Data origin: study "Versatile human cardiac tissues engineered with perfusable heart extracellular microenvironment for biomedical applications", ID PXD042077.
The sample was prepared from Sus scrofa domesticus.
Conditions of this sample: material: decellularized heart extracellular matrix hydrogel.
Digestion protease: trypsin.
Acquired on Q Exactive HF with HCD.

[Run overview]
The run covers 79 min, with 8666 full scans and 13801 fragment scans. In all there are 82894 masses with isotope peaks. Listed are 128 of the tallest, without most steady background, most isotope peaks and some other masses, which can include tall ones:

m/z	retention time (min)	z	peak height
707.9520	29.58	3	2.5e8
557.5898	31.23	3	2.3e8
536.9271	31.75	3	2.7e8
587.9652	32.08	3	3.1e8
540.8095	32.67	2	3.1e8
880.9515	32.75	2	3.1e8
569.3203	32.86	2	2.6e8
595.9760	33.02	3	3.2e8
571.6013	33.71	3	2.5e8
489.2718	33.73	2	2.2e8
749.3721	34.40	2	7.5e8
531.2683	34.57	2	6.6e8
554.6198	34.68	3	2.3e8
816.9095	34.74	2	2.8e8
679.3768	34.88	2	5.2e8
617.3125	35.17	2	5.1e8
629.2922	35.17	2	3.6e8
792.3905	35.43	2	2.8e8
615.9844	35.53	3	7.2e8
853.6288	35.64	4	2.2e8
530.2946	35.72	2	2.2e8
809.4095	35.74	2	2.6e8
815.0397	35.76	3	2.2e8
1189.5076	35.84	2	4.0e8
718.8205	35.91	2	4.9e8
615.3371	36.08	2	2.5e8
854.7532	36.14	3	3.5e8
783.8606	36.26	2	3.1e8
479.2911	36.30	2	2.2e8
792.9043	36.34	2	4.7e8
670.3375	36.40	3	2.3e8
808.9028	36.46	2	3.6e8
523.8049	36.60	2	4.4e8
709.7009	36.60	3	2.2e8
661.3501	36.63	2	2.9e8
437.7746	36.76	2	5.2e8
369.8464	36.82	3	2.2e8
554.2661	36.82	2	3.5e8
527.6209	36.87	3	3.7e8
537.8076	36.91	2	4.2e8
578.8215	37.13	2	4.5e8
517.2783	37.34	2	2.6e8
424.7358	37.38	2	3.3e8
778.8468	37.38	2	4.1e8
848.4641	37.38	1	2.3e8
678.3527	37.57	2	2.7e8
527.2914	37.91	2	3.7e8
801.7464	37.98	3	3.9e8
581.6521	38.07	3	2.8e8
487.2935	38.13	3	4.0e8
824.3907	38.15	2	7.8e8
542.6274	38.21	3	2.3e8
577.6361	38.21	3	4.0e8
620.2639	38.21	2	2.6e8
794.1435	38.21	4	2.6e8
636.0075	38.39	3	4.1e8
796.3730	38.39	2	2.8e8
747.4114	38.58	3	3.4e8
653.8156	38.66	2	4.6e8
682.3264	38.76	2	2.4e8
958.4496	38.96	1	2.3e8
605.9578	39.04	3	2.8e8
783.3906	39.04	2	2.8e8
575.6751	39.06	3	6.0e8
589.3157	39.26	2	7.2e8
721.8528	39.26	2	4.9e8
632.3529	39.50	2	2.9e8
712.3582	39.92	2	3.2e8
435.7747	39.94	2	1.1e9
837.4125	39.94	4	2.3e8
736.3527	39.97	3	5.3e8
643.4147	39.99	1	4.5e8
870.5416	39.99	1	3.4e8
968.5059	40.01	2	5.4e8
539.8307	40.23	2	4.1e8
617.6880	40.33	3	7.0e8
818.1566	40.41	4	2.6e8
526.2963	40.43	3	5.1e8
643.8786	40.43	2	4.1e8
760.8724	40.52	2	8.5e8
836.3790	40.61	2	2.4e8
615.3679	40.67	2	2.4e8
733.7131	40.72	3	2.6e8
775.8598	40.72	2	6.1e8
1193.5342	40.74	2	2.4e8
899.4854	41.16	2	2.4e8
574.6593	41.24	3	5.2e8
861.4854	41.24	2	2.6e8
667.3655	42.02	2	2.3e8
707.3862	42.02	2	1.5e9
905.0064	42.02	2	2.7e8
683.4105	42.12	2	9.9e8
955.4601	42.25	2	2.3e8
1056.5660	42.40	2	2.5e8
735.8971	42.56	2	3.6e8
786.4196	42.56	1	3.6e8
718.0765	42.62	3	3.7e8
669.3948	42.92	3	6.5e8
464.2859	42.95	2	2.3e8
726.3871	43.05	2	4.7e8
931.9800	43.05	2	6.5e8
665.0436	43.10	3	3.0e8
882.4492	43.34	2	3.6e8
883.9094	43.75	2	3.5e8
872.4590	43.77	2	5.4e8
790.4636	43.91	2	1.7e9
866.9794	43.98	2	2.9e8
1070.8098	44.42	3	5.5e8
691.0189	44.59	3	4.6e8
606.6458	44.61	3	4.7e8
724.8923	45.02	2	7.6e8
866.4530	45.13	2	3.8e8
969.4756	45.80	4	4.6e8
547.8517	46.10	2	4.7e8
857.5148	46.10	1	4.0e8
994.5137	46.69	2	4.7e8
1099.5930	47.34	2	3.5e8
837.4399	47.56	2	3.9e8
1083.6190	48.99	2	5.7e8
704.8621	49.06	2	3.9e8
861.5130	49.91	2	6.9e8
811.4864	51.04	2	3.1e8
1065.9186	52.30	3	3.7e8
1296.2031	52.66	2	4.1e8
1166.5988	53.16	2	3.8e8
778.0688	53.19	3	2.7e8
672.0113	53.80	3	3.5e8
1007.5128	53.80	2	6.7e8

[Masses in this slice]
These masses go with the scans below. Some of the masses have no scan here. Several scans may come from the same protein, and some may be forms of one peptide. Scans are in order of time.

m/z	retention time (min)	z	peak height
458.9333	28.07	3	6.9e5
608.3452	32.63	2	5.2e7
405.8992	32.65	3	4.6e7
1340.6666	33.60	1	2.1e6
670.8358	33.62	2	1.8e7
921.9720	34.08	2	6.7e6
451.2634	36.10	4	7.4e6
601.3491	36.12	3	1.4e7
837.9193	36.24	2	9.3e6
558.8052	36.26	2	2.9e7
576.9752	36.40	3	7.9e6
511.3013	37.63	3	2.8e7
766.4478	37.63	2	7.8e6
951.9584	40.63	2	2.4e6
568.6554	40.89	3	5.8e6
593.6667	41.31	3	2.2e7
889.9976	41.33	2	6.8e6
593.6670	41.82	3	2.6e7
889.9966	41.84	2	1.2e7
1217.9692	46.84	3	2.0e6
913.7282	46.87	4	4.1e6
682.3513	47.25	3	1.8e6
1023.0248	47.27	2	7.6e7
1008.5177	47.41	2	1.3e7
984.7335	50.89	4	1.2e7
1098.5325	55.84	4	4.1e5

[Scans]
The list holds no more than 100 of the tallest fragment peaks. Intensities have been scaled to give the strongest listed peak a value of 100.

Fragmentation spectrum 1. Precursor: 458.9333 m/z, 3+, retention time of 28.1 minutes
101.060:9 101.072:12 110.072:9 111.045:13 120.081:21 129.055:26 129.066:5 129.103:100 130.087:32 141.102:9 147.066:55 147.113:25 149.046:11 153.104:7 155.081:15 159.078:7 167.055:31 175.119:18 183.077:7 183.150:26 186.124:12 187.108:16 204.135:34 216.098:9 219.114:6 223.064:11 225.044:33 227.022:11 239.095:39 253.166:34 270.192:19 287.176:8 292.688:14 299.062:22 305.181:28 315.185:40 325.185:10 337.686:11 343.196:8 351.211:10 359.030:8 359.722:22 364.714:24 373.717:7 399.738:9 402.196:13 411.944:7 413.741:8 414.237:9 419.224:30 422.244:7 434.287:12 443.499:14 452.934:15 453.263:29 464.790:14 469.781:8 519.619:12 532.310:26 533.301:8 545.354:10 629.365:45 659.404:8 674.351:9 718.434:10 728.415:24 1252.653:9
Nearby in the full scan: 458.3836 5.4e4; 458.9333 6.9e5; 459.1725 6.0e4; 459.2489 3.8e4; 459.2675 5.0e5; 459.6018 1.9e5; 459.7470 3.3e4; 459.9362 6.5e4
Likeliest peptide: LRFKGGSPLNTGK (confidence 99%)
From: Collagen alpha-3(VI) chain (COL6A3, A0A8D0XST9)
Annotation:
| m/z | ion |
|---|---|
| 129.10 | y1-H2O |
| 629.37 | y6 |
| 315.19 | y6^2 |
| 204.14 | y2 |
| 253.17 | b2-NH3 |
| 130.09 | y1-NH3 |
| 419.22 | y4 |
| 453.26 | parent-NH3^3 |
| 305.18 | y3 |
| 532.31 | y5 |
| 147.11 | y1 |
| 728.42 | b7-H2O |
| 364.71 | b7-H2O^2 |
| 120.08 | imm(F) |
| 270.19 | b2 |
| 187.11 | y2-NH3 |
| 452.93 | parent-H2O^3 |
| 292.69 | b5-H2O^2 |
| 402.20 | y4-NH3 |
| 186.12 | y2-H2O |
| 545.35 | b4 |
| 325.19 | int(PLN) |
| 216.10 | int(NT) |
| 469.78 | b9-H2O^2 |
| 659.40 | b6 |
| 287.18 | y3-H2O |
| 422.24 | b8^2 |
| 159.08 | int(TG) |
| 373.72 | b7^2 |

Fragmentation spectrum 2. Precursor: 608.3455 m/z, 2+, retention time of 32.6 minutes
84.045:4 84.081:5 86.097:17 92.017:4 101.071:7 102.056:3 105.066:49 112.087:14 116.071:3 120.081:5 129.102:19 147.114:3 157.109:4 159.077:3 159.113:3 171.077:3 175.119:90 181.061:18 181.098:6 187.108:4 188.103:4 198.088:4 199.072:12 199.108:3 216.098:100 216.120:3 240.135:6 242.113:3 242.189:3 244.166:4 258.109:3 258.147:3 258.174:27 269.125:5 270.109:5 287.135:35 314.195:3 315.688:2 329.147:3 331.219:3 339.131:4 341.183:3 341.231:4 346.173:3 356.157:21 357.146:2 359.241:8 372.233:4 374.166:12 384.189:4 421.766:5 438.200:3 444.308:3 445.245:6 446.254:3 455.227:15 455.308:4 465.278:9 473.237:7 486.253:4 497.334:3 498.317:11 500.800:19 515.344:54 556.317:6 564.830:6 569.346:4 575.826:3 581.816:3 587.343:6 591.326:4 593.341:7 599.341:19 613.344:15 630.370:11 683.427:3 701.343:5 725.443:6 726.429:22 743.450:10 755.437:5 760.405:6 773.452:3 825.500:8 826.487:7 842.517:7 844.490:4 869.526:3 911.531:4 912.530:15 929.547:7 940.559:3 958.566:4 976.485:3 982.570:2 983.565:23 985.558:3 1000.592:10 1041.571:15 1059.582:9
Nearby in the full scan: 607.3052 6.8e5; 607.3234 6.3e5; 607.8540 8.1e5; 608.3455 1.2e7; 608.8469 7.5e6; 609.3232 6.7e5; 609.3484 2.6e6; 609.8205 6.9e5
Likeliest peptide: SQASVLDAIRR (confidence 99%)
From: Collagen alpha-3(VI) chain (COL6A3, A0A8D0XST9)
Annotation:
| m/z | ion |
|---|---|
| 216.10 | b2 |
| 175.12 | y1 |
| 515.34 | y4 |
| 287.14 | b3 |
| 983.57 | y9-NH3 |
| 726.43 | y6-NH3 |
| 356.16 | b4-H2O |
| 599.34 | parent-H2O^2 |
| 500.80 | y9^2 |
| 86.10 | imm(L/I) |
| 455.23 | b5-H2O |
| 912.53 | y8-NH3 |
| 613.34 | y5-NH3 |
| 1041.57 | b10 |
| 112.09 | imm(R-NH3) |
| 374.17 | b4 |
| 199.07 | b2-NH3 |
| 498.32 | y4-NH3 |
| 630.37 | y5 |
| 743.45 | y6 |
| 1000.59 | y9 |
| 465.28 | y8^2 |
| 825.50 | y7-NH3 |
| 929.55 | y8 |
| 842.52 | y7 |
| 473.24 | b5 |
| 101.07 | imm(Q) |
| 240.14 | int(ASV-H2O) |
| 556.32 | y10-NH3^2 |
| 445.25 | a5 |
| 564.83 | y10^2 |
| 725.44 | y6-H2O |
| 269.13 | b3-H2O |
| 270.11 | b3-NH3 |
| 421.77 | y7^2 |
| 701.34 | b7 |
| 187.11 | int(SV) |
| 341.23 | int(AIR) |
| 188.10 | a2 |
| 198.09 | b2-H2O |
| 157.11 | y1-H2O |
| 372.23 | y6^2 |
| 84.05 | imm(Q-NH3) |
| 911.53 | y8-H2O |
| 314.20 | y2-NH3 |
| 159.11 | int(SV-CO) |
| 331.22 | y2 |
| 497.33 | y4-H2O |
| 159.08 | int(AS) |
| 346.17 | a4 |
| 444.31 | y3 |
| 258.15 | int(ASV) |
| 357.15 | b4-NH3 |
| 315.69 | y5^2 |
| 982.57 | y9-H2O |

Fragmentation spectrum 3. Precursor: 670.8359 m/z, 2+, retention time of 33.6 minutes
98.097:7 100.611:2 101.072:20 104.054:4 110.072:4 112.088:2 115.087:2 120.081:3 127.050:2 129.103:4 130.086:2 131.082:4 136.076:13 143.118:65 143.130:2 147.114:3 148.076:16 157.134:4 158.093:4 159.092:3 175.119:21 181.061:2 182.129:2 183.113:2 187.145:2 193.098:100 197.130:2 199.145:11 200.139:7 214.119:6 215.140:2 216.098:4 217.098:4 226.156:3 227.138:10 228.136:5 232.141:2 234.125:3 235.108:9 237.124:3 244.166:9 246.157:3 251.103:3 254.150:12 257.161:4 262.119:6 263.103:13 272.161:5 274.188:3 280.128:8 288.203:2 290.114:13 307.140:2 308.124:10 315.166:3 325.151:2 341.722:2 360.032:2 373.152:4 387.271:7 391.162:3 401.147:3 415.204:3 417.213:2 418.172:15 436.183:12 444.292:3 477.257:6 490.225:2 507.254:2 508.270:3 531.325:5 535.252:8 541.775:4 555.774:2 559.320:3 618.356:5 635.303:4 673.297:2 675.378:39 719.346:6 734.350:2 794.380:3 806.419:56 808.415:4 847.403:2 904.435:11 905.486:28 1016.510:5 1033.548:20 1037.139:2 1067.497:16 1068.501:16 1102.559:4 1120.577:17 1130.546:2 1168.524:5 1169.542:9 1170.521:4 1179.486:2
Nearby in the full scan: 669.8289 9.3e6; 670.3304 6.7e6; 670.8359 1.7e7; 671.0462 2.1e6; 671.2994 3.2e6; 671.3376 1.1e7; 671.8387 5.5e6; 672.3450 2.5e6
Likeliest peptide: [Carbamidomethyl]-YSQVMGSSGIVR (confidence 85%)
From: Collagen alpha-3(VI) chain (COL6A3, A0A8D0XST9)
Annotation:
| m/z | ion |
|---|---|
| 193.10 | a1 |
| 806.42 | y8 |
| 675.38 | y7 |
| 905.49 | y9 |
| 175.12 | y1 |
| 101.07 | imm(Q) |
| 1033.55 | y10 |
| 1120.58 | y11 |
| 418.17 | b3-H2O |
| 136.08 | imm(Y) |
| 290.11 | b2-H2O |
| 436.18 | b3 |
| 308.12 | b2 |
| 535.25 | b4 |
| 280.13 | a2 |
| 200.14 | int(QV-CO) |
| 387.27 | y3 |
| 531.33 | y5 |
| 618.36 | y6 |
| 228.14 | int(QV) |
| 216.10 | int(SQ) |
| 1102.56 | y11-H2O |
| 158.09 | y1-NH3 |
| 104.05 | imm(M) |
| 257.16 | y2-NH3 |
| 444.29 | y4 |
| 274.19 | y2 |
| 315.17 | int(SQV) |
| 508.27 | y10-H2O^2 |
| 112.09 | imm(R-NH3) |
| 507.25 | a4 |

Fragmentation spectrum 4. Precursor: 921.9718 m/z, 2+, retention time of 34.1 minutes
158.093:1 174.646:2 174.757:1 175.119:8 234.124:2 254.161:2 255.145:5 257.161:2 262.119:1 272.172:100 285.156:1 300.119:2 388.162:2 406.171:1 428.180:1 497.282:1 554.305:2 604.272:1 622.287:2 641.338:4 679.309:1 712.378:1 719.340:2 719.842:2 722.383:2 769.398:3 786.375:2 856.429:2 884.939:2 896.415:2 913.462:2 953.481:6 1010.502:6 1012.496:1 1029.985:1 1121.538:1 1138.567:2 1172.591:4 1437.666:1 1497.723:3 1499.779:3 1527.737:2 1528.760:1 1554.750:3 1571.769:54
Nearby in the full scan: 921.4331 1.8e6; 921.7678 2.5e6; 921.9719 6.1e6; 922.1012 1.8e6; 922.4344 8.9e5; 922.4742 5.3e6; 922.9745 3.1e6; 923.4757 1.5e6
Likeliest peptide: [Carbamidomethyl]-NIDRTELQTITNDPR (confidence 35%)
From: Collagen alpha-3(VI) chain (COL6A3, A0A8D0XST9), if the peptide is right
Annotation:
| m/z | ion |
|---|---|
| 272.17 | y2 |
| 1571.77 | b13 |
| 175.12 | y1 |
| 255.15 | y2-NH3 |
| 1554.75 | b13-NH3 |
| 254.16 | y2-H2O |
| 786.38 | b6 |
| 722.38 | y12^2 |
| 257.16 | a2 |
| 913.46 | parent-NH3^2 |
| 428.18 | int(TNDP) |
| 285.16 | b2 |
| 158.09 | y1-NH3 |

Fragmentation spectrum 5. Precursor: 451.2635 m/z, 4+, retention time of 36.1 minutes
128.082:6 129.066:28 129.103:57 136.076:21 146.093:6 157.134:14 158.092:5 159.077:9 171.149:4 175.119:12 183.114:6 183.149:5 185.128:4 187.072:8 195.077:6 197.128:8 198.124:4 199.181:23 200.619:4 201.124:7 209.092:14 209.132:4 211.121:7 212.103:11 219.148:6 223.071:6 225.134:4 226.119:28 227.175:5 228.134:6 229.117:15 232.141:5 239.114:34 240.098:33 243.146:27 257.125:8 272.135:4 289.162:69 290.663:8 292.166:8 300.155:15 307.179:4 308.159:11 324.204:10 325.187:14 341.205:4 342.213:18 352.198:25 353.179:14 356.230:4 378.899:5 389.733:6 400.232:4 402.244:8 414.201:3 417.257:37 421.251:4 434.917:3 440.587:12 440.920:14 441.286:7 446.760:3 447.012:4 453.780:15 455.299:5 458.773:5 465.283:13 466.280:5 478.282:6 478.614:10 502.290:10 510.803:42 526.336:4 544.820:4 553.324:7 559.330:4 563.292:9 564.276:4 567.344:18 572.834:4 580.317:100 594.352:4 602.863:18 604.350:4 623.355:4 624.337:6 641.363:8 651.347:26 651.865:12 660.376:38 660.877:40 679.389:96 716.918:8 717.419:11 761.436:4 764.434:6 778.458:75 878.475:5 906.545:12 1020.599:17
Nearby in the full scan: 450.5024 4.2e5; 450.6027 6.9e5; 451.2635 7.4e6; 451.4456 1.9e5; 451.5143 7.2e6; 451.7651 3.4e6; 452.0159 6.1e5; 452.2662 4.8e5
Likeliest peptide: QQIIDAINKVVYKGGR (confidence 99%)
From: Collagen alpha-3(VI) chain (COL6A3, A0A8D0XST9)
Annotation:
| m/z | ion |
|---|---|
| 580.32 | y5 |
| 679.39 | y6 |
| 778.46 | y7 |
| 289.16 | y3 |
| 510.80 | y9^2 |
| 660.88 | y12^2 13C |
| 660.38 | y12^2 |
| 417.26 | y4 |
| 239.11 | b2-H2O |
| 240.10 | b2-NH3 |
| 243.15 | int(NK) |
| 651.35 | b6-H2O |
| 352.20 | b3-H2O |
| 199.18 | int(II-CO) |
| 136.08 | imm(Y) |
| 602.86 | y11^2 |
| 567.34 | y10^2 |
| 342.21 | a3 |
| 1020.60 | y9 |
| 229.12 | int(ID) |
| 300.16 | int(IDA) |
| 453.78 | y8^2 |
| 157.13 | int(AI-CO) |
| 440.92 | y12^3 13C |
| 353.18 | b3-NH3 |
| 465.28 | b4-H2O |
| 440.59 | y12^3 |
| 175.12 | y1 |
| 906.55 | y8 |
| 651.87 | y12-NH3^2 |
| 717.42 | y13^2 13C |
| 478.61 | y13^3 13C |
| 502.29 | y9-NH3^2 |
| 159.08 | int(DA-CO) |
| 563.29 | y5-NH3 |
| 716.92 | y13^2 |
| 402.24 | y11^3 |
| 257.13 | b2 |
| 290.66 | y5^2 |
| 187.07 | int(DA) |
| 292.17 | int(YK) |
| 441.29 | int(NKVV) |
| 553.32 | b10-H2O^2 |
| 201.12 | int(ID-CO) |
| 389.73 | y7^2 |
| 478.28 | y13^3 |
| 764.43 | b7-H2O |
| 228.13 | int(IN) |
| 227.18 | int(II) |
| 158.09 | y1-NH3 |
| 455.30 | int(INKV) |
| 878.48 | b8-H2O |
| 232.14 | y2 |
| 272.14 | y3-NH3 |
| 761.44 | y7-NH3 |
| 447.01 | parent-H2O^4 13C |
| 594.35 | y11-NH3^2 |
| 400.23 | y4-NH3 |
| 200.62 | y4-NH3^2 |
| 209.13 | y4^2 |
| 356.23 | int(INK) |
| 185.13 | int(AI) |
| 446.76 | parent-H2O^4 |
| 414.20 | int(DAIN) |

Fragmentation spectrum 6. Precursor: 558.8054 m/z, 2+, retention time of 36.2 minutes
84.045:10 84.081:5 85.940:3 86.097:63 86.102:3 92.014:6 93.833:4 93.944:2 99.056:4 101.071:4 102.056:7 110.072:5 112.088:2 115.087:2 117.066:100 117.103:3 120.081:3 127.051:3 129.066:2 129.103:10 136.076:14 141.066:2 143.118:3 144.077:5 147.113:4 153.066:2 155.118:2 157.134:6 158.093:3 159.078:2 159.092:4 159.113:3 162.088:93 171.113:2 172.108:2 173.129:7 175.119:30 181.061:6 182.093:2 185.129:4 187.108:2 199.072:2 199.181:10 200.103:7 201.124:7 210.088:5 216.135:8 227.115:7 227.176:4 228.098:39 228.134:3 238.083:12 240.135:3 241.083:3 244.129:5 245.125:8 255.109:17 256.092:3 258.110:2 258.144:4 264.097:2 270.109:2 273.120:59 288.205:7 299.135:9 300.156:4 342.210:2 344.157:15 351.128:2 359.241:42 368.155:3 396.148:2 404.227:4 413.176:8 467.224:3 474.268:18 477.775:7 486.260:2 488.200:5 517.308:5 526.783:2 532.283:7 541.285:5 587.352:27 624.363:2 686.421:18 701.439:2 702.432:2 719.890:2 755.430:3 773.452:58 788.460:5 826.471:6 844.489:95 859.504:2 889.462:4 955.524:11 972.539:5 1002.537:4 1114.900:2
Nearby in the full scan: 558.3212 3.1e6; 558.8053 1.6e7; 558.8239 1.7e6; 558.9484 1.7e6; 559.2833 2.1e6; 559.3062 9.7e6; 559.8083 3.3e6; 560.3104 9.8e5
Likeliest peptide: [Carbamidomethyl]-SQASVLDAIR (confidence 70%)
From: Collagen alpha-3(VI) chain (COL6A3, A0A8D0XST9), if the peptide is right
Annotation:
| m/z | ion |
|---|---|
| 117.07 | a1 |
| 844.49 | y8 |
| 86.10 | imm(L/I) |
| 273.12 | b2 |
| 773.45 | y7 |
| 359.24 | y3 |
| 175.12 | y1 |
| 587.35 | y5 |
| 686.42 | y6 |
| 474.27 | y4 |
| 255.11 | b2-H2O |
| 344.16 | b3 |
| 955.52 | y9-NH3 |
| 84.05 | imm(Q-NH3) |
| 245.13 | a2 |
| 413.18 | b4-H2O |
| 477.78 | y9-H2O^2 |
| 200.10 | int(QA) |
| 288.21 | y2 |
| 157.13 | int(AI-CO) |
| 101.07 | imm(Q) |
| 300.16 | int(LDA) |
| 185.13 | int(AI) |
| 258.14 | int(ASV) |
| 159.11 | int(SV-CO) |
| 158.09 | y1-NH3 |
| 256.09 | b2-NH3 |
| 240.14 | int(ASV-H2O) |
| 112.09 | imm(R-NH3) |
| 342.21 | y3-NH3 |
| 187.11 | int(SV) |
| 141.07 | int(AS-H2O) |
| 159.08 | int(AS) |
| 172.11 | int(QA-CO) |

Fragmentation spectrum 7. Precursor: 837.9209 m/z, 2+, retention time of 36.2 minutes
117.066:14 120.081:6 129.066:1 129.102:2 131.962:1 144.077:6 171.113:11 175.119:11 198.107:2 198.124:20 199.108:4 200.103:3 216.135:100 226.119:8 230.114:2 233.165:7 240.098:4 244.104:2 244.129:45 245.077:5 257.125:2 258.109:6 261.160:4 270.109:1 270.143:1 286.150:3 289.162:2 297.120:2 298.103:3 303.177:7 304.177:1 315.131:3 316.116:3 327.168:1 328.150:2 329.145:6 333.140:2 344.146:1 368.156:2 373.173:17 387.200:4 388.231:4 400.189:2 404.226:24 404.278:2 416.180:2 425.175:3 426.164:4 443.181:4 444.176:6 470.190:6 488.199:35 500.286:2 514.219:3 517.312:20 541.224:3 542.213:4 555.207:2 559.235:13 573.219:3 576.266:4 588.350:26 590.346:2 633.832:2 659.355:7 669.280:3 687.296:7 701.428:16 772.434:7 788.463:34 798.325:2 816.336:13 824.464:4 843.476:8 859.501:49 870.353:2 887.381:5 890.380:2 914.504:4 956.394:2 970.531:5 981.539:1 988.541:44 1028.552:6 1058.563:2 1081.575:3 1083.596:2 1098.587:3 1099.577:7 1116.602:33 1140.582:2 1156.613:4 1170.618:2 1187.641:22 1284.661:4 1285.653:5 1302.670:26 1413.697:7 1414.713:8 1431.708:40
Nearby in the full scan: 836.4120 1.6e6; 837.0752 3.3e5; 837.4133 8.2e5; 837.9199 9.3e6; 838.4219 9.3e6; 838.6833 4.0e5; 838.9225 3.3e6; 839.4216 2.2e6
Likeliest peptide: [Carbamidomethyl]-SVEDAQEASLALTQR (confidence 60%)
From: Collagen alpha-3(VI) chain (COL6A3, A0A8D0XST9), if the peptide is right
Annotation:
| m/z | ion |
|---|---|
| 216.14 | a2 |
| 859.50 | y8 |
| 244.13 | b2 |
| 988.54 | y9 |
| 1431.71 | y13 |
| 488.20 | b4 |
| 788.46 | y7 |
| 1116.60 | y10 |
| 588.35 | y5 |
| 1302.67 | y12 |
| 404.23 | y3 |
| 1187.64 | y11 |
| 517.31 | y4 |
| 373.17 | b3 |
| 701.43 | y6 |
| 117.07 | a1 |
| 559.24 | b5 |
| 816.34 | b7 |
| 175.12 | y1 |
| 1414.71 | y13-H2O 13C |
| 226.12 | b2-H2O |
| 1099.58 | y10-NH3 |
| 303.18 | y2 |
| 687.30 | b6 |
| 1413.70 | y13-H2O |
| 258.11 | int(QE) |
| 329.15 | int(AQE) |
| 470.19 | b4-H2O |
| 444.18 | int(EDAQ) |
| 1285.65 | y12-NH3 |
| 887.38 | b8 |
| 970.53 | y9-H2O |
| 245.08 | int(ED) |
| 240.10 | int(QE-H2O) |
| 1284.66 | y12-H2O |
| 387.20 | y3-NH3 |
| 541.22 | b5-H2O |
| 316.12 | int(EDA) |
| 315.13 | int(DAQ) |
| 298.10 | int(EDA-H2O) |
| 669.28 | b6-H2O |
| 1098.59 | y10-H2O |
| 286.15 | y2-NH3 |
| 200.10 | int(AQ) |
| 500.29 | y4-NH3 |
| 1170.62 | y11-NH3 |
| 798.33 | b7-H2O |
| 416.18 | int(QEAS) |
| 956.39 | b9-H2O |
| 870.35 | b8-NH3 |
| 230.11 | int(TQ) |
| 344.15 | int(VED) |

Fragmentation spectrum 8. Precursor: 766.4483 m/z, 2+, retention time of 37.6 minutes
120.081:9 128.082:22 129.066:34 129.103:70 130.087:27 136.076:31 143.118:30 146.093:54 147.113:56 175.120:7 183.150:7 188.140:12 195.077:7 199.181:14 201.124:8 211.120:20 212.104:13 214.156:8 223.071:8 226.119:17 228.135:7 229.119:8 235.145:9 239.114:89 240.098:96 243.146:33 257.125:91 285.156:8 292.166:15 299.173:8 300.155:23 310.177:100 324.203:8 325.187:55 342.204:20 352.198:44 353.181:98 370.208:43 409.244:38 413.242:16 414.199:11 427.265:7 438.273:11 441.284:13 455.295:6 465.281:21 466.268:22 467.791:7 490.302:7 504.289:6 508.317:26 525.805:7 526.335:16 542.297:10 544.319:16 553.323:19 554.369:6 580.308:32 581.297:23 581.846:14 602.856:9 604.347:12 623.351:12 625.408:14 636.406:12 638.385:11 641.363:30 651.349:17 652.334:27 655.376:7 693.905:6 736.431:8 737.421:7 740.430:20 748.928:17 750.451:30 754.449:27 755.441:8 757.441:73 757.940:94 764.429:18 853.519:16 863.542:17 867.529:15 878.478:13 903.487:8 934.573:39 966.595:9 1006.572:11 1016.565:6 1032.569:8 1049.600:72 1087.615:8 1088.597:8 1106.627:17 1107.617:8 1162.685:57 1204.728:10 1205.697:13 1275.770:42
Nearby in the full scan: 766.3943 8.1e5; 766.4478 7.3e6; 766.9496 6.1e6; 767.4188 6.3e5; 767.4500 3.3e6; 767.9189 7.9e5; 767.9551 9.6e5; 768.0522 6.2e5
Relative to scan 5, the neutral mass is about 270.14 Da lighter. Recurring here: that scan's b2. Shifted by that mass: scan 5's y4 to 147.11 (y1 here), y5 to 310.18 (y2 here), y6 to 409.24 (y3 here), y7 to 508.32 (y4 here), y8 to 636.41 (y5 here).
Likeliest peptide: QQIIDAINKVVYK (confidence 99%)
From: Collagen alpha-3(VI) chain (COL6A3, A0A8D0XST9)
Annotation:
| m/z | ion |
|---|---|
| 310.18 | y2 |
| 353.18 | b3-NH3 |
| 240.10 | b2-NH3 |
| 757.94 | parent-NH3^2 |
| 257.13 | b2 |
| 239.11 | b2-H2O |
| 757.44 | parent-H2O^2 |
| 1049.60 | y9 |
| 129.10 | y1-H2O |
| 1162.69 | y10 |
| 147.11 | y1 |
| 352.20 | b3-H2O |
| 370.21 | b3 |
| 1275.77 | y11 |
| 934.57 | y8 |
| 409.24 | y3 |
| 243.15 | int(NK) |
| 580.31 | b5-H2O |
| 136.08 | imm(Y) |
| 750.45 | y6 |
| 652.33 | b6-NH3 |
| 130.09 | y1-NH3 |
| 508.32 | y4 |
| 300.16 | int(IDA) |
| 581.30 | b5-NH3 |
| 466.27 | b4-NH3 |
| 465.28 | b4-H2O |
| 342.20 | int(IID) |
| 553.32 | b10-H2O^2 |
| 764.43 | b7-H2O |
| 651.35 | b6-H2O |
| 863.54 | y7 |
| 1106.63 | b10-NH3 |
| 413.24 | int(IIDA) |
| 292.17 | y2-H2O |
| 581.85 | y10^2 |
| 1205.70 | b11-NH3 |
| 441.28 | int(NKVV) |
| 878.48 | b8-H2O |
| 636.41 | y5 |
| 638.39 | y11^2 |
| 1006.57 | b9-H2O |
| 414.20 | int(DAIN) |
| 602.86 | b11-H2O^2 |
| 229.12 | int(ID) |
| 299.17 | int(AIN) |
| 1032.57 | y9-NH3 |
| 201.12 | int(ID-CO) |
| 467.79 | y8^2 |
| 427.27 | int(AINK) |
| 490.30 | y4-H2O |
| 228.14 | int(IN) |
| 455.30 | int(INKV) |
| 693.91 | y12-NH3^2 |

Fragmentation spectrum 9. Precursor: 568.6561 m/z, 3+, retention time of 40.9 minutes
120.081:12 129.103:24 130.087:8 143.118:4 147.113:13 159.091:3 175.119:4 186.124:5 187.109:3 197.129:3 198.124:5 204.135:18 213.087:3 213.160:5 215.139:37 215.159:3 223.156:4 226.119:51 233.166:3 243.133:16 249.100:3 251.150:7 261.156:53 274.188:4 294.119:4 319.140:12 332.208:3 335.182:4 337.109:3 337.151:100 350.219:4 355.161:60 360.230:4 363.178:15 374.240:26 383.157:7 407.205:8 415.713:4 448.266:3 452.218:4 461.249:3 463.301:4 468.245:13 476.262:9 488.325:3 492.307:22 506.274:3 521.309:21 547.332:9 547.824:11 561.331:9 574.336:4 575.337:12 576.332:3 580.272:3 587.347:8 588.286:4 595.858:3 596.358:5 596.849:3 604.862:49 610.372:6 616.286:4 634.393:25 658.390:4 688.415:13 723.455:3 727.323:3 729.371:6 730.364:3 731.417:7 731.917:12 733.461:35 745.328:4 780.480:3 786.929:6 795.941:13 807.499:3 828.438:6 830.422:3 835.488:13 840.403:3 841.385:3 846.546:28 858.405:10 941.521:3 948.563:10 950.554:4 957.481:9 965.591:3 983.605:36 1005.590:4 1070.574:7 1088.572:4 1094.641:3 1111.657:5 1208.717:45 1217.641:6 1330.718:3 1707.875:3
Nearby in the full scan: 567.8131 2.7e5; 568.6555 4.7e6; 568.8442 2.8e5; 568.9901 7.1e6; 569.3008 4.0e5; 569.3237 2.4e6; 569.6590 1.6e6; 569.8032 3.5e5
Likeliest peptide: IED[Dehydrated]GVPQHLVLFLGGK (confidence 85%)
From: Collagen alpha-3(VI) chain (COL6A3, A0A8D0XST9)
Annotation:
| m/z | ion |
|---|---|
| 261.16 | y3 |
| 226.12 | int(PQ) |
| 604.86 | y11^2 |
| 1208.72 | y11 |
| 215.14 | a2 |
| 983.61 | y9 |
| 733.46 | y7 |
| 846.55 | y8 |
| 374.24 | y4 |
| 634.39 | y6 |
| 129.10 | y1-H2O |
| 492.31 | y9^2 |
| 521.31 | y5 |
| 204.14 | y2 |
| 243.13 | b2 |
| 363.18 | int(PQH) |
| 147.11 | y1 |
| 688.42 | int(PQHLVL) |
| 795.94 | y15^2 |
| 731.92 | y14^2 13C |
| 120.08 | imm(F) |
| 547.82 | y10-NH3^2 |
| 858.41 | b8 |
| 476.26 | int(PQHL) |
| 130.09 | y1-NH3 |
| 1070.57 | b10 |
| 251.15 | int(HL) |
| 731.42 | y14^2 |
| 383.16 | int(ED[Dehydrated]GV) |
| 786.93 | y15-H2O^2 |
| 186.12 | y2-H2O |
| 1111.66 | y10 |
| 198.12 | int(PQ-CO) |
| 213.16 | int(LV) |
| 350.22 | int(HLV) |
| 223.16 | int(HL-CO) |
| 360.23 | int(VLF) |
| 463.30 | int(HLVL) |
| 197.13 | int(VP) |
| 830.42 | a8 |
| 840.40 | b8-H2O |
| 841.39 | b8-NH3 |
| 1094.64 | y10-NH3 |
| 1330.72 | b12 |
| 187.11 | y2-NH3 |

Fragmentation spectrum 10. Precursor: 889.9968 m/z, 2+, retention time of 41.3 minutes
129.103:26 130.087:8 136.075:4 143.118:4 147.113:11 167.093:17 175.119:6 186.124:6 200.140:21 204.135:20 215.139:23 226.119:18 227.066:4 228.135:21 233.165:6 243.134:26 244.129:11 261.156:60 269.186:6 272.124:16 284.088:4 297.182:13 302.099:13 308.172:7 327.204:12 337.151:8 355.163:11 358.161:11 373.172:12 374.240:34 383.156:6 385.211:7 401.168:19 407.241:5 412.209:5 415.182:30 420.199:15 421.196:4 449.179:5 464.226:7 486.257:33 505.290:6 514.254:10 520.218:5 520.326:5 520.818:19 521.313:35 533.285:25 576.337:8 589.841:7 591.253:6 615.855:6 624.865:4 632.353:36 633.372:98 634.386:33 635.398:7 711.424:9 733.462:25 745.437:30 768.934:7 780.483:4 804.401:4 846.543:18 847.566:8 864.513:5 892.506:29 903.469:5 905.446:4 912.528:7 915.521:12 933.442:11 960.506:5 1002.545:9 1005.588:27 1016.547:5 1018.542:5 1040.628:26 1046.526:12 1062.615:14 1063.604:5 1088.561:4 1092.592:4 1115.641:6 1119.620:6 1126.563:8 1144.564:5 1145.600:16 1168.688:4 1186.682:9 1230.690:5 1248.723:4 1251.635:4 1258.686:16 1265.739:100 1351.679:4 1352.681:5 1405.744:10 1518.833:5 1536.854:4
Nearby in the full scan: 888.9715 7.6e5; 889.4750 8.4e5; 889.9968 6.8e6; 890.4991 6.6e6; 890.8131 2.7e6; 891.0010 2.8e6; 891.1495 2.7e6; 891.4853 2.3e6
Against scan 9, the neutral mass is about 75.03 Da heavier. The peaks in common include scan 9's y1, y2, y3, y4, y5, y6, y7 and y8. Moved by the same mass, divided by the ion's charge: that scan's b8 to 933.44, b10 to 1145.60, b12 to 1405.74, y14^2 to 768.93.
Likeliest peptide: IEDGVPQH[Carbamidomethyl]LVLFLGGK (confidence 90%)
From: Collagen alpha-3(VI) chain (COL6A3, A0A8D0XST9)
Annotation:
| m/z | ion |
|---|---|
| 1265.74 | y11 |
| 633.37 | y11^2 |
| 261.16 | y3 |
| 632.35 | int(PQH[Carbamidomethyl]LV) |
| 521.31 | y5 |
| 374.24 | y4 |
| 634.39 | y6 |
| 486.26 | a5 |
| 415.18 | b4 |
| 745.44 | int(PQH[Carbamidomethyl]LVL) |
| 129.10 | y1-H2O |
| 243.13 | b2 |
| 1040.63 | y9 |
| 533.29 | int(PQH[Carbamidomethyl]L) |
| 733.46 | y7 |
| 215.14 | a2 |
| 228.14 | int(LGG) |
| 204.14 | y2 |
| 401.17 | int(EDGV) |
| 520.82 | y9^2 |
| 846.54 | y8 |
| 226.12 | int(PQ) |
| 1145.60 | b10 |
| 272.12 | int(DGV) |
| 1258.69 | b11 |
| 420.20 | int(PQH[Carbamidomethyl]) |
| 302.10 | int(EDG) |
| 1046.53 | b9 |
| 933.44 | b8 |
| 358.16 | b3 |
| 147.11 | y1 |
| 244.13 | y3-NH3 |
| 1405.74 | b12 |
| 514.25 | b5 |
| 711.42 | y13^2 |
| 130.09 | y1-NH3 |
| 576.34 | y10-NH3^2 |
| 768.93 | y14^2 |
| 308.17 | int(H[Carbamidomethyl]L) |
| 186.12 | y2-H2O |
| 407.24 | int(H[Carbamidomethyl]LV) |
| 520.33 | int(H[Carbamidomethyl]LVL) |
| 1230.69 | a11 |
| 1518.83 | b13 |
| 905.45 | a8 |
| 284.09 | int(EDG-H2O) |
| 1536.85 | y14 |
| 1168.69 | y10 |
| 1248.72 | y11-NH3 |
| 624.87 | y11-NH3^2 |

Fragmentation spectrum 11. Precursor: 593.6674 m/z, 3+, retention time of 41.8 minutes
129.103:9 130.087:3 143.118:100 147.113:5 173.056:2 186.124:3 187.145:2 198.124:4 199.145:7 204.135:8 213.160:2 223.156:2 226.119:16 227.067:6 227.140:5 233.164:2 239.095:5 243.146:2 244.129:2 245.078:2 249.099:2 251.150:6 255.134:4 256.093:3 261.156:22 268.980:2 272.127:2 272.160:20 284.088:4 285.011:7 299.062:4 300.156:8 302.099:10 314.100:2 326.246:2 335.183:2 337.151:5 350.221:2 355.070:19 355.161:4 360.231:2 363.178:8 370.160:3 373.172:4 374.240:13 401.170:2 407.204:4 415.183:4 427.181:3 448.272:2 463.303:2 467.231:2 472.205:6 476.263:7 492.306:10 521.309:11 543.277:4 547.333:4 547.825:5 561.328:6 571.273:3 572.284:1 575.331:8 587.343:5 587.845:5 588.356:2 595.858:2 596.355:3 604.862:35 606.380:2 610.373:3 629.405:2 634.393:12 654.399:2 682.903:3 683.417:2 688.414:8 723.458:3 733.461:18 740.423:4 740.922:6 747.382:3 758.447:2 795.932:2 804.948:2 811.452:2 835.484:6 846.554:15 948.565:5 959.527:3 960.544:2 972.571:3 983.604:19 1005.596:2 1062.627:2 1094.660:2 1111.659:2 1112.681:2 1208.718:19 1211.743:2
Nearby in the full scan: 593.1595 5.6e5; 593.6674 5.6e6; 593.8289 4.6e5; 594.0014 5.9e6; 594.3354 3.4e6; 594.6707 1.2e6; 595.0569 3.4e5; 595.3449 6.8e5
The same neutral mass as scan 10, at another charge and at about the same time. A modification may sit on another residue here, which would move the fragments between the two sites. The peaks in common include scan 10's y1, y2, y3, y4, y5, y6, y7 and y8.
Likeliest peptide: [Carbamidomethyl]-IEDGVPQHLVLFLGGK (confidence 85%)
From: Collagen alpha-3(VI) chain (COL6A3, A0A8D0XST9)
Annotation:
| m/z | ion |
|---|---|
| 143.12 | a1 |
| 604.86 | y11^2 |
| 261.16 | y3 |
| 272.16 | a2 |
| 983.60 | y9 |
| 1208.72 | y11 |
| 733.46 | y7 |
| 226.12 | int(PQ) |
| 846.55 | y8 |
| 374.24 | y4 |
| 634.39 | y6 |
| 521.31 | y5 |
| 492.31 | y9^2 |
| 302.10 | int(EDG) |
| 129.10 | y1-H2O |
| 363.18 | int(PQH) |
| 300.16 | b2 |
| 575.33 | int(PQHLV) |
| 204.14 | y2 |
| 688.41 | int(PQHLVL) |
| 476.26 | int(PQHL) |
| 740.92 | y14^2 13C |
| 472.21 | b4 |
| 251.15 | int(HL) |
| 227.07 | int(ED-H2O) |
| 147.11 | y1 |
| 547.83 | y10-NH3^2 |
| 543.28 | a5 |
| 740.42 | y14^2 |
| 198.12 | int(PQ-CO) |
| 415.18 | b3 |
| 284.09 | int(EDG-H2O) |
| 130.09 | y1-NH3 |
| 571.27 | b5 |
| 186.12 | y2-H2O |
| 682.90 | y13^2 |
| 223.16 | int(HL-CO) |
| 350.22 | int(HLV) |
| 244.13 | y3-NH3 |
| 213.16 | int(LV) |
| 795.93 | y15-H2O^2 |
| 804.95 | y15^2 |
| 1111.66 | y10 |
| 463.30 | int(HLVL) |
| 654.40 | y12^2 |
| 360.23 | int(VLF) |
| 245.08 | int(ED) |
| 326.25 | int(LVL) |
| 243.15 | y3-H2O |
| 173.06 | int(DG) |
| 401.17 | int(EDGV) |

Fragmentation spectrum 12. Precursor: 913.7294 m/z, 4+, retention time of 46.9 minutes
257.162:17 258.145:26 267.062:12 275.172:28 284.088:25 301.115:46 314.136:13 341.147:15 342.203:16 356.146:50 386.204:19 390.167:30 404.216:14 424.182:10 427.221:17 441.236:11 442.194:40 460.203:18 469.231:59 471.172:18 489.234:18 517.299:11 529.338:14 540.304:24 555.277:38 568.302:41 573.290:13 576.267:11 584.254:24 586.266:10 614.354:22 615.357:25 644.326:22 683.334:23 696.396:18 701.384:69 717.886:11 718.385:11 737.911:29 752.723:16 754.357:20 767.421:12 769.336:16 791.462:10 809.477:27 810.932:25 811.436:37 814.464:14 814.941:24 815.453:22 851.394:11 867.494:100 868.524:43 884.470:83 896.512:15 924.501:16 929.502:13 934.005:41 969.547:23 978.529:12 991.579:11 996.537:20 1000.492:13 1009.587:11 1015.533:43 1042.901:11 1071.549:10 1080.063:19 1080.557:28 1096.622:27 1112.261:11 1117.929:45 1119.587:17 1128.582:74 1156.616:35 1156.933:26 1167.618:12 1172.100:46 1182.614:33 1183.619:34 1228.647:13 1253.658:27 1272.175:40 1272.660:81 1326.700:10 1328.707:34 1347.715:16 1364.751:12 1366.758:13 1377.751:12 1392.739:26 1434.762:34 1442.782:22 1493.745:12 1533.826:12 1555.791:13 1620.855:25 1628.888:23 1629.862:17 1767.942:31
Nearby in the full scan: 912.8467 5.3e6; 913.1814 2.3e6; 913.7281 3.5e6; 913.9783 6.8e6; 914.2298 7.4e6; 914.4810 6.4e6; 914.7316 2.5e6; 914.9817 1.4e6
Likeliest peptide: NADPEELVKISLSPEYVFSVSTFRELPSLEQK (confidence 99%)
From: Collagen alpha-3(VI) chain (COL6A3, A0A8D0XST9)
Annotation:
| m/z | ion |
|---|---|
| 884.47 | y15^2 |
| 1128.58 | y19^2 |
| 701.38 | y6 |
| 469.23 | int(PEEL) |
| 356.15 | int(PEE) |
| 301.12 | b3 |
| 1172.10 | y20^2 |
| 1117.93 | y29^3 |
| 1015.53 | y17^2 |
| 568.30 | int(PEELV) |
| 934.01 | y16^2 |
| 1272.18 | y22^2 |
| 555.28 | int(PSLEQ) |
| 811.44 | y14^2 13C |
| 1434.76 | y12 |
| 1328.71 | y23^2 |
| 1767.94 | y15 |
| 390.17 | int(PEY) |
| 275.17 | y2 |
| 1080.56 | y18^2 13C |
| 258.15 | y2-NH3 |
| 1392.74 | y24^2 |
| 1620.86 | y14 |
| 284.09 | b3-NH3 |
| 810.93 | y14^2 |
| 1080.06 | y18^2 |
| 386.20 | y3-H2O |
| 471.17 | int(DPEE) |
| 696.40 | int(PEELVK) |
| 489.23 | int(PEYV) |
| 257.16 | y2-H2O |
| 427.22 | int(LSPE) |
| 1119.59 | y19-H2O^2 |
| 1347.72 | y11 |
| 769.34 | b7 |
| 752.72 | y19^3 |
| 342.20 | int(ELV) |
| 404.22 | y3 |
| 814.46 | y7 |
| 314.14 | int(SPE) |
| 1228.65 | y21^2 |
| 767.42 | y13^2 |
| 1533.83 | y13 |
| 718.39 | y12^2 13C |
| 717.89 | y12^2 |
| 517.30 | y4 |
| 851.39 | b8-NH3 |
| 1071.55 | y18-NH3^2 |

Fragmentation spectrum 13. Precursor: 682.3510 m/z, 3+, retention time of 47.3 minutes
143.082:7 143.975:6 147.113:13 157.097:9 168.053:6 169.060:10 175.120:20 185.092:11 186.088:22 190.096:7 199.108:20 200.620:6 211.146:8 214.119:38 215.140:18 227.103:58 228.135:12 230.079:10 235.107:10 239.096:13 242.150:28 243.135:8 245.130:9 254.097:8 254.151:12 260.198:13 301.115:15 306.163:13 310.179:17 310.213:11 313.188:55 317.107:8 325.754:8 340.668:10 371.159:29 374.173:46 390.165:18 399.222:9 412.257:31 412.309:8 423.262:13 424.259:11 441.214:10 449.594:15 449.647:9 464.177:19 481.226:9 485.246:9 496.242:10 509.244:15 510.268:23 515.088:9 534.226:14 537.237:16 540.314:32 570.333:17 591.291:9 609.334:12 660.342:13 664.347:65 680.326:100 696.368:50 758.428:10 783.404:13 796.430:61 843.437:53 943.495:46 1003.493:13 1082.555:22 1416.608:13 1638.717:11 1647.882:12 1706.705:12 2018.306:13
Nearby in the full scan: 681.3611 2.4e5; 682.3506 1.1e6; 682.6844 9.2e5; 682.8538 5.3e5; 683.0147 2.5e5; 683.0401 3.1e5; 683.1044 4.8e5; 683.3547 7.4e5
Likeliest peptide: [Carbamidomethyl]-VGVVQFSNDVFPEFYLK (confidence 90%)
From: Collagen alpha-3(VI) chain (COL6A3, A0A8D0XST9)
Annotation:
| m/z | ion |
|---|---|
| 796.43 | y6 |
| 313.19 | b3 |
| 374.17 | int(FPE) |
| 943.50 | y7 |
| 214.12 | b2 |
| 540.31 | b5 |
| 412.26 | b4 |
| 464.18 | int(FSND) |
| 570.33 | y4 |
| 537.24 | int(PEFY) |
| 1003.49 | b9 |
| 423.26 | y3 |
| 147.11 | y1 |
| 260.20 | y2 |
| 157.10 | b1 |
| 317.11 | int(SND) |

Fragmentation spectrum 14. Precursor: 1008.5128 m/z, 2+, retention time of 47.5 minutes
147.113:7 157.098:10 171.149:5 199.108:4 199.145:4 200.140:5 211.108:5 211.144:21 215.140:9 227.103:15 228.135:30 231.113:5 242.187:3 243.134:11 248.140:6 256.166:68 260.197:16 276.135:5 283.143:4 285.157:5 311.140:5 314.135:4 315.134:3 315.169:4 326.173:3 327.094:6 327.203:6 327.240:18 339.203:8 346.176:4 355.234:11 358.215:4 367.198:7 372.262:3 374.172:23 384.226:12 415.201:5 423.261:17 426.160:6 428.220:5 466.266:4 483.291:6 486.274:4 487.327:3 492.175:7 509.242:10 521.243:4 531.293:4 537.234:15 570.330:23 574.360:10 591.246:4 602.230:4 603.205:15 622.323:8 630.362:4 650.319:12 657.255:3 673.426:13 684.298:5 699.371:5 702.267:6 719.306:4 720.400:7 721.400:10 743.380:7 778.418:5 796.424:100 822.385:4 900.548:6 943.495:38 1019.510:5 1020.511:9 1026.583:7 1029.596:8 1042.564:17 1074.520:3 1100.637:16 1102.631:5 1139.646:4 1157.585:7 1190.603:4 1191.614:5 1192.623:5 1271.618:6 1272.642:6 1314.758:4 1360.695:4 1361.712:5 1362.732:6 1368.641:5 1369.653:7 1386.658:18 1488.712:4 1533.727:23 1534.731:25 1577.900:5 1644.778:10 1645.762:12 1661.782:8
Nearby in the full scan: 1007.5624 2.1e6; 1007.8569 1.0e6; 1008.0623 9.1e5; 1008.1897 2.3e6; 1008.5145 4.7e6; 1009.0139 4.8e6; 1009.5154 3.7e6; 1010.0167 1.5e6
Compared with scan 13, this peptide measures about 29.02 Da lighter. The peaks in common include scan 13's y1, y2, y3, y4, y6 and y7.
Likeliest peptide: VGVVQFS[Formyl]NDVFPEFYLK (confidence 90%)
From: Collagen alpha-3(VI) chain (COL6A3, A0A8D0XST9)
Annotation:
| m/z | ion |
|---|---|
| 796.42 | y6 |
| 256.17 | b3 |
| 943.50 | y7 |
| 228.14 | int(VQ) |
| 1534.73 | y12 13C |
| 1533.73 | y12 |
| 570.33 | y4 |
| 374.17 | int(FPE) |
| 327.24 | a4 |
| 1386.66 | y11 |
| 1042.56 | y8 |
| 423.26 | y3 |
| 260.20 | y2 |
| 227.10 | int(PE) |
| 537.23 | int(PEFY) |
| 650.32 | int(PEFYL) |
| 384.23 | int(GVVQ) |
| 355.23 | b4 |
| 157.10 | b2 |
| 1661.78 | y13 |
| 147.11 | y1 |
| 1157.59 | y9 |
| 492.18 | int(FS[Formyl]ND) |
| 1369.65 | y11-H2O 13C |
| 327.20 | int(VVQ) |
| 483.29 | b5 |
| 248.14 | int(QF-CO) |
| 1368.64 | y11-H2O |
| 200.14 | int(VQ-CO) |
| 699.37 | y5 |
| 171.15 | int(VV-CO) |
| 778.42 | y6-H2O |
| 276.14 | int(QF) |
| 311.14 | int(FY) |
| 822.39 | y13-H2O^2 |
| 521.24 | int(FPEF) |
| 199.11 | int(PE-CO) |
| 283.14 | int(FY-CO) |
| 466.27 | b5-NH3 |
| 199.15 | int(VV) |
| 630.36 | b6 |
| 242.19 | y2-H2O |

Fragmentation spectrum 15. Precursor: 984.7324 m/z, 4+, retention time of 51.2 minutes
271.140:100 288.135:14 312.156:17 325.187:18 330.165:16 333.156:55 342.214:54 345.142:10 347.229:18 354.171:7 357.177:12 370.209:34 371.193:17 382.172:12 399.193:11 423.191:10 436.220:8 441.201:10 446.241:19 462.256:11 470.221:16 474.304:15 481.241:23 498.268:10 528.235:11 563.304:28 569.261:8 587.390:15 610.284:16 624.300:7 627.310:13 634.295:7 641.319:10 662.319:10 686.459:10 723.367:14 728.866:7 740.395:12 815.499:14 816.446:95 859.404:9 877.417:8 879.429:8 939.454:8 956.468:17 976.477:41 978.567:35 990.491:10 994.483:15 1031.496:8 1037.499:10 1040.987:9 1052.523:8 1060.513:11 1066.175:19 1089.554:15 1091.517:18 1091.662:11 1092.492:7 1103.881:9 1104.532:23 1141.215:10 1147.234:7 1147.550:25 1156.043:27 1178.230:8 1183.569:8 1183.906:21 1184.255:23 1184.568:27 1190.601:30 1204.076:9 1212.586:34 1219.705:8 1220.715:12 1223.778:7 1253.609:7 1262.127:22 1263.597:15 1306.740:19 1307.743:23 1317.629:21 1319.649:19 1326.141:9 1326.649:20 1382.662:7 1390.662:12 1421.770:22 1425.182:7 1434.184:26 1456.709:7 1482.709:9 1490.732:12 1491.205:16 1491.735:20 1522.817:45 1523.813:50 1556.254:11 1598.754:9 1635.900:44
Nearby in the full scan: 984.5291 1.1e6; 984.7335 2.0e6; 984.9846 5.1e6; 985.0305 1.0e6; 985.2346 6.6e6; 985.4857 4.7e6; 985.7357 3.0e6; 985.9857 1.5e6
Likeliest peptide: VGNVQELSELSEQVLETLH[Carbamidomethyl]DAMHETLC[Carbamidomethyl]PGVTDISK (confidence 55%); else VGNVQELSELSEQVLETLHDAM[Carbamidomethyl]HETLC[Carbamidomethyl]PGVTDISK (confidence 15%)
Same sequence; the site is what is uncertain.
From: Collagen alpha-3(VI) chain (COL6A3, A0A8D0XST9), if the peptide is right
Annotation for the first candidate:
| m/z | ion |
|---|---|
| 271.14 | b3 |
| 816.45 | y8 |
| 342.21 | a4 |
| 976.48 | y9 |
| 1212.59 | y21^2 |
| 370.21 | b4 |
| 1190.60 | y11 |
| 563.30 | y5 |
| 1156.04 | y20^2 |
| 1434.18 | y25^2 |
| 481.24 | b5-NH3 |
| 1262.13 | y22^2 |
| 1317.63 | y23-NH3^2 |
| 1326.65 | y23^2 13C |
| 1319.65 | y12 |
| 1066.18 | y28^3 |
| 347.23 | y3 |
| 1091.52 | y19^2 |
| 371.19 | int(QEL) |
| 312.16 | int(ELS-H2O) |
| 956.47 | b9 |
| 470.22 | int(PGVTD) |
| 330.17 | int(ELS) |
| 610.28 | b6-NH3 |
| 1089.55 | y10 |
| 723.37 | b7-NH3 |
| 627.31 | b6 |
| 357.18 | int(VQE) |
| 1490.73 | y26^2 |
| 1390.66 | y24^2 |
| 740.40 | b7 |
| 462.26 | y4 |
| 345.14 | int(SEQ) |
| 498.27 | b5 |
| 1326.14 | y23^2 |
| 1598.75 | y28^2 |
| 1040.99 | y18^2 |
| 1103.88 | y29^3 |
| 1204.08 | y21-NH3^2 |
| 1052.52 | b10-NH3 |
| 728.87 | y13^2 |
| 1425.18 | y25-H2O^2 |
| 1456.71 | y13 |
| 1253.61 | y22-NH3^2 |

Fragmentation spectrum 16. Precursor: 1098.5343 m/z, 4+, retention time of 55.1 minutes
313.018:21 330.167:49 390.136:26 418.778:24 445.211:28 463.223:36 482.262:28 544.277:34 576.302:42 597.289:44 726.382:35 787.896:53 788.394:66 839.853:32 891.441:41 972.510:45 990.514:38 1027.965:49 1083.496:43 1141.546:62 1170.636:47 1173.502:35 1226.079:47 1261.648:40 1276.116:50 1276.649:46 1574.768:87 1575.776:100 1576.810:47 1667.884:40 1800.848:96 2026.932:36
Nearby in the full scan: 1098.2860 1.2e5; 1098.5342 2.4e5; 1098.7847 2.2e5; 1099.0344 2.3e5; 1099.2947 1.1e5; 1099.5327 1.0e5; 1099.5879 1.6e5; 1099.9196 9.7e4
Likeliest peptide: FVSEIVDTVYEGGDSIQVGLVQYN[Deamidated]SDPTDEFFLKDFSTK isolated at M+1 (confidence 65%); else FVSEIVDTVYEGGDSIQVGLVQYNSDPTDEFFLKDFSTK isolated at M+2 (confidence 20%)
Either deamidation, or the instrument picked a heavier isotope.
From: Collagen alpha-3(VI) chain (COL6A3, A0A8D0XST9)
Annotation for the first candidate:
| m/z | ion |
|---|---|
| 1575.78 | y13 13C |
| 1800.85 | y32^2 |
| 1574.77 | y13 |
| 788.39 | y13^2 13C |
| 787.90 | y13^2 |
| 1276.12 | y22^2 |
| 330.17 | int(SEI) |
| 1027.97 | y17^2 |
| 972.51 | b9-H2O |
| 597.29 | y5 |
| 1083.50 | y18-NH3^2 |
| 576.30 | b5 |
| 891.44 | b8 |
| 1261.65 | y10 |
| 990.51 | b9 |
| 463.22 | b4 |
| 482.26 | y4 |
| 445.21 | b4-H2O |

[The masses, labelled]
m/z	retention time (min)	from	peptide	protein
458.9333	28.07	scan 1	LRFKGGSPLNTGK	COL6A3
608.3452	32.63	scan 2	SQASVLDAIRR	COL6A3
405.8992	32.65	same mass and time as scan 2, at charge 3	SQASVLDAIRR	COL6A3
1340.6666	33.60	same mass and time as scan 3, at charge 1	[Carbamidomethyl]-YSQVMGSSGIVR	COL6A3
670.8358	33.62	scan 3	[Carbamidomethyl]-YSQVMGSSGIVR	COL6A3
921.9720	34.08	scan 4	[Carbamidomethyl]-NIDRTELQTITNDPR (only a guess)	COL6A3, if the peptide is right
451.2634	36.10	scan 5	QQIIDAINKVVYKGGR	COL6A3
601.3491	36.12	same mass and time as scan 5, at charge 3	QQIIDAINKVVYKGGR	COL6A3
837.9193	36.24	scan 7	[Carbamidomethyl]-SVEDAQEASLALTQR (uncertain)	COL6A3, if the peptide is right
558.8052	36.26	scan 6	[Carbamidomethyl]-SQASVLDAIR (uncertain)	COL6A3, if the peptide is right
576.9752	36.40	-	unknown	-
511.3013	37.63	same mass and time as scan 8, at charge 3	QQIIDAINKVVYK	COL6A3
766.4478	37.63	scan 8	QQIIDAINKVVYK	COL6A3
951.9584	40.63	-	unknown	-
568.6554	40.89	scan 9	IED[Dehydrated]GVPQHLVLFLGGK	COL6A3
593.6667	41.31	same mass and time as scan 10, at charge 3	IEDGVPQH[Carbamidomethyl]LVLFLGGK	COL6A3
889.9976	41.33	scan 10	IEDGVPQH[Carbamidomethyl]LVLFLGGK	COL6A3
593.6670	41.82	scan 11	[Carbamidomethyl]-IEDGVPQHLVLFLGGK	COL6A3
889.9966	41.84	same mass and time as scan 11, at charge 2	[Carbamidomethyl]-IEDGVPQHLVLFLGGK	COL6A3
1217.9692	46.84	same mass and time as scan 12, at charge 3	NADPEELVKISLSPEYVFSVSTFRELPSLEQK	COL6A3
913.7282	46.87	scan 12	NADPEELVKISLSPEYVFSVSTFRELPSLEQK	COL6A3
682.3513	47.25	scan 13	[Carbamidomethyl]-VGVVQFSNDVFPEFYLK	COL6A3
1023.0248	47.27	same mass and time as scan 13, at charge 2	[Carbamidomethyl]-VGVVQFSNDVFPEFYLK	COL6A3
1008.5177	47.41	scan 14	VGVVQFS[Formyl]NDVFPEFYLK	COL6A3
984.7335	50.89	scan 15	VGNVQELSELSEQVLETLH[Carbamidomethyl]DAMHETLC[Carbamidomethyl]PGVTDISK (uncertain)	COL6A3, if the peptide is right
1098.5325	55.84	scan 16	FVSEIVDTVYEGGDSIQVGLVQYN[Deamidated]SDPTDEFFLKDFSTK isolated at M+1 (uncertain)	COL6A3

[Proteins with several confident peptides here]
- Scans 1, 2, 3, 5, 8, 9, 10, 11, 12, 13, 14 and 16: 9 peptides of Collagen alpha-3(VI) chain (COL6A3, A0A8D0XST9). These scans cover residues 1371-1402, 1474-1490, 1494-1517, 1535-1550, 1558-1569 and 1660-1714 of its 3191 residues. Scans 4, 6, 7 and 15 may belong here too.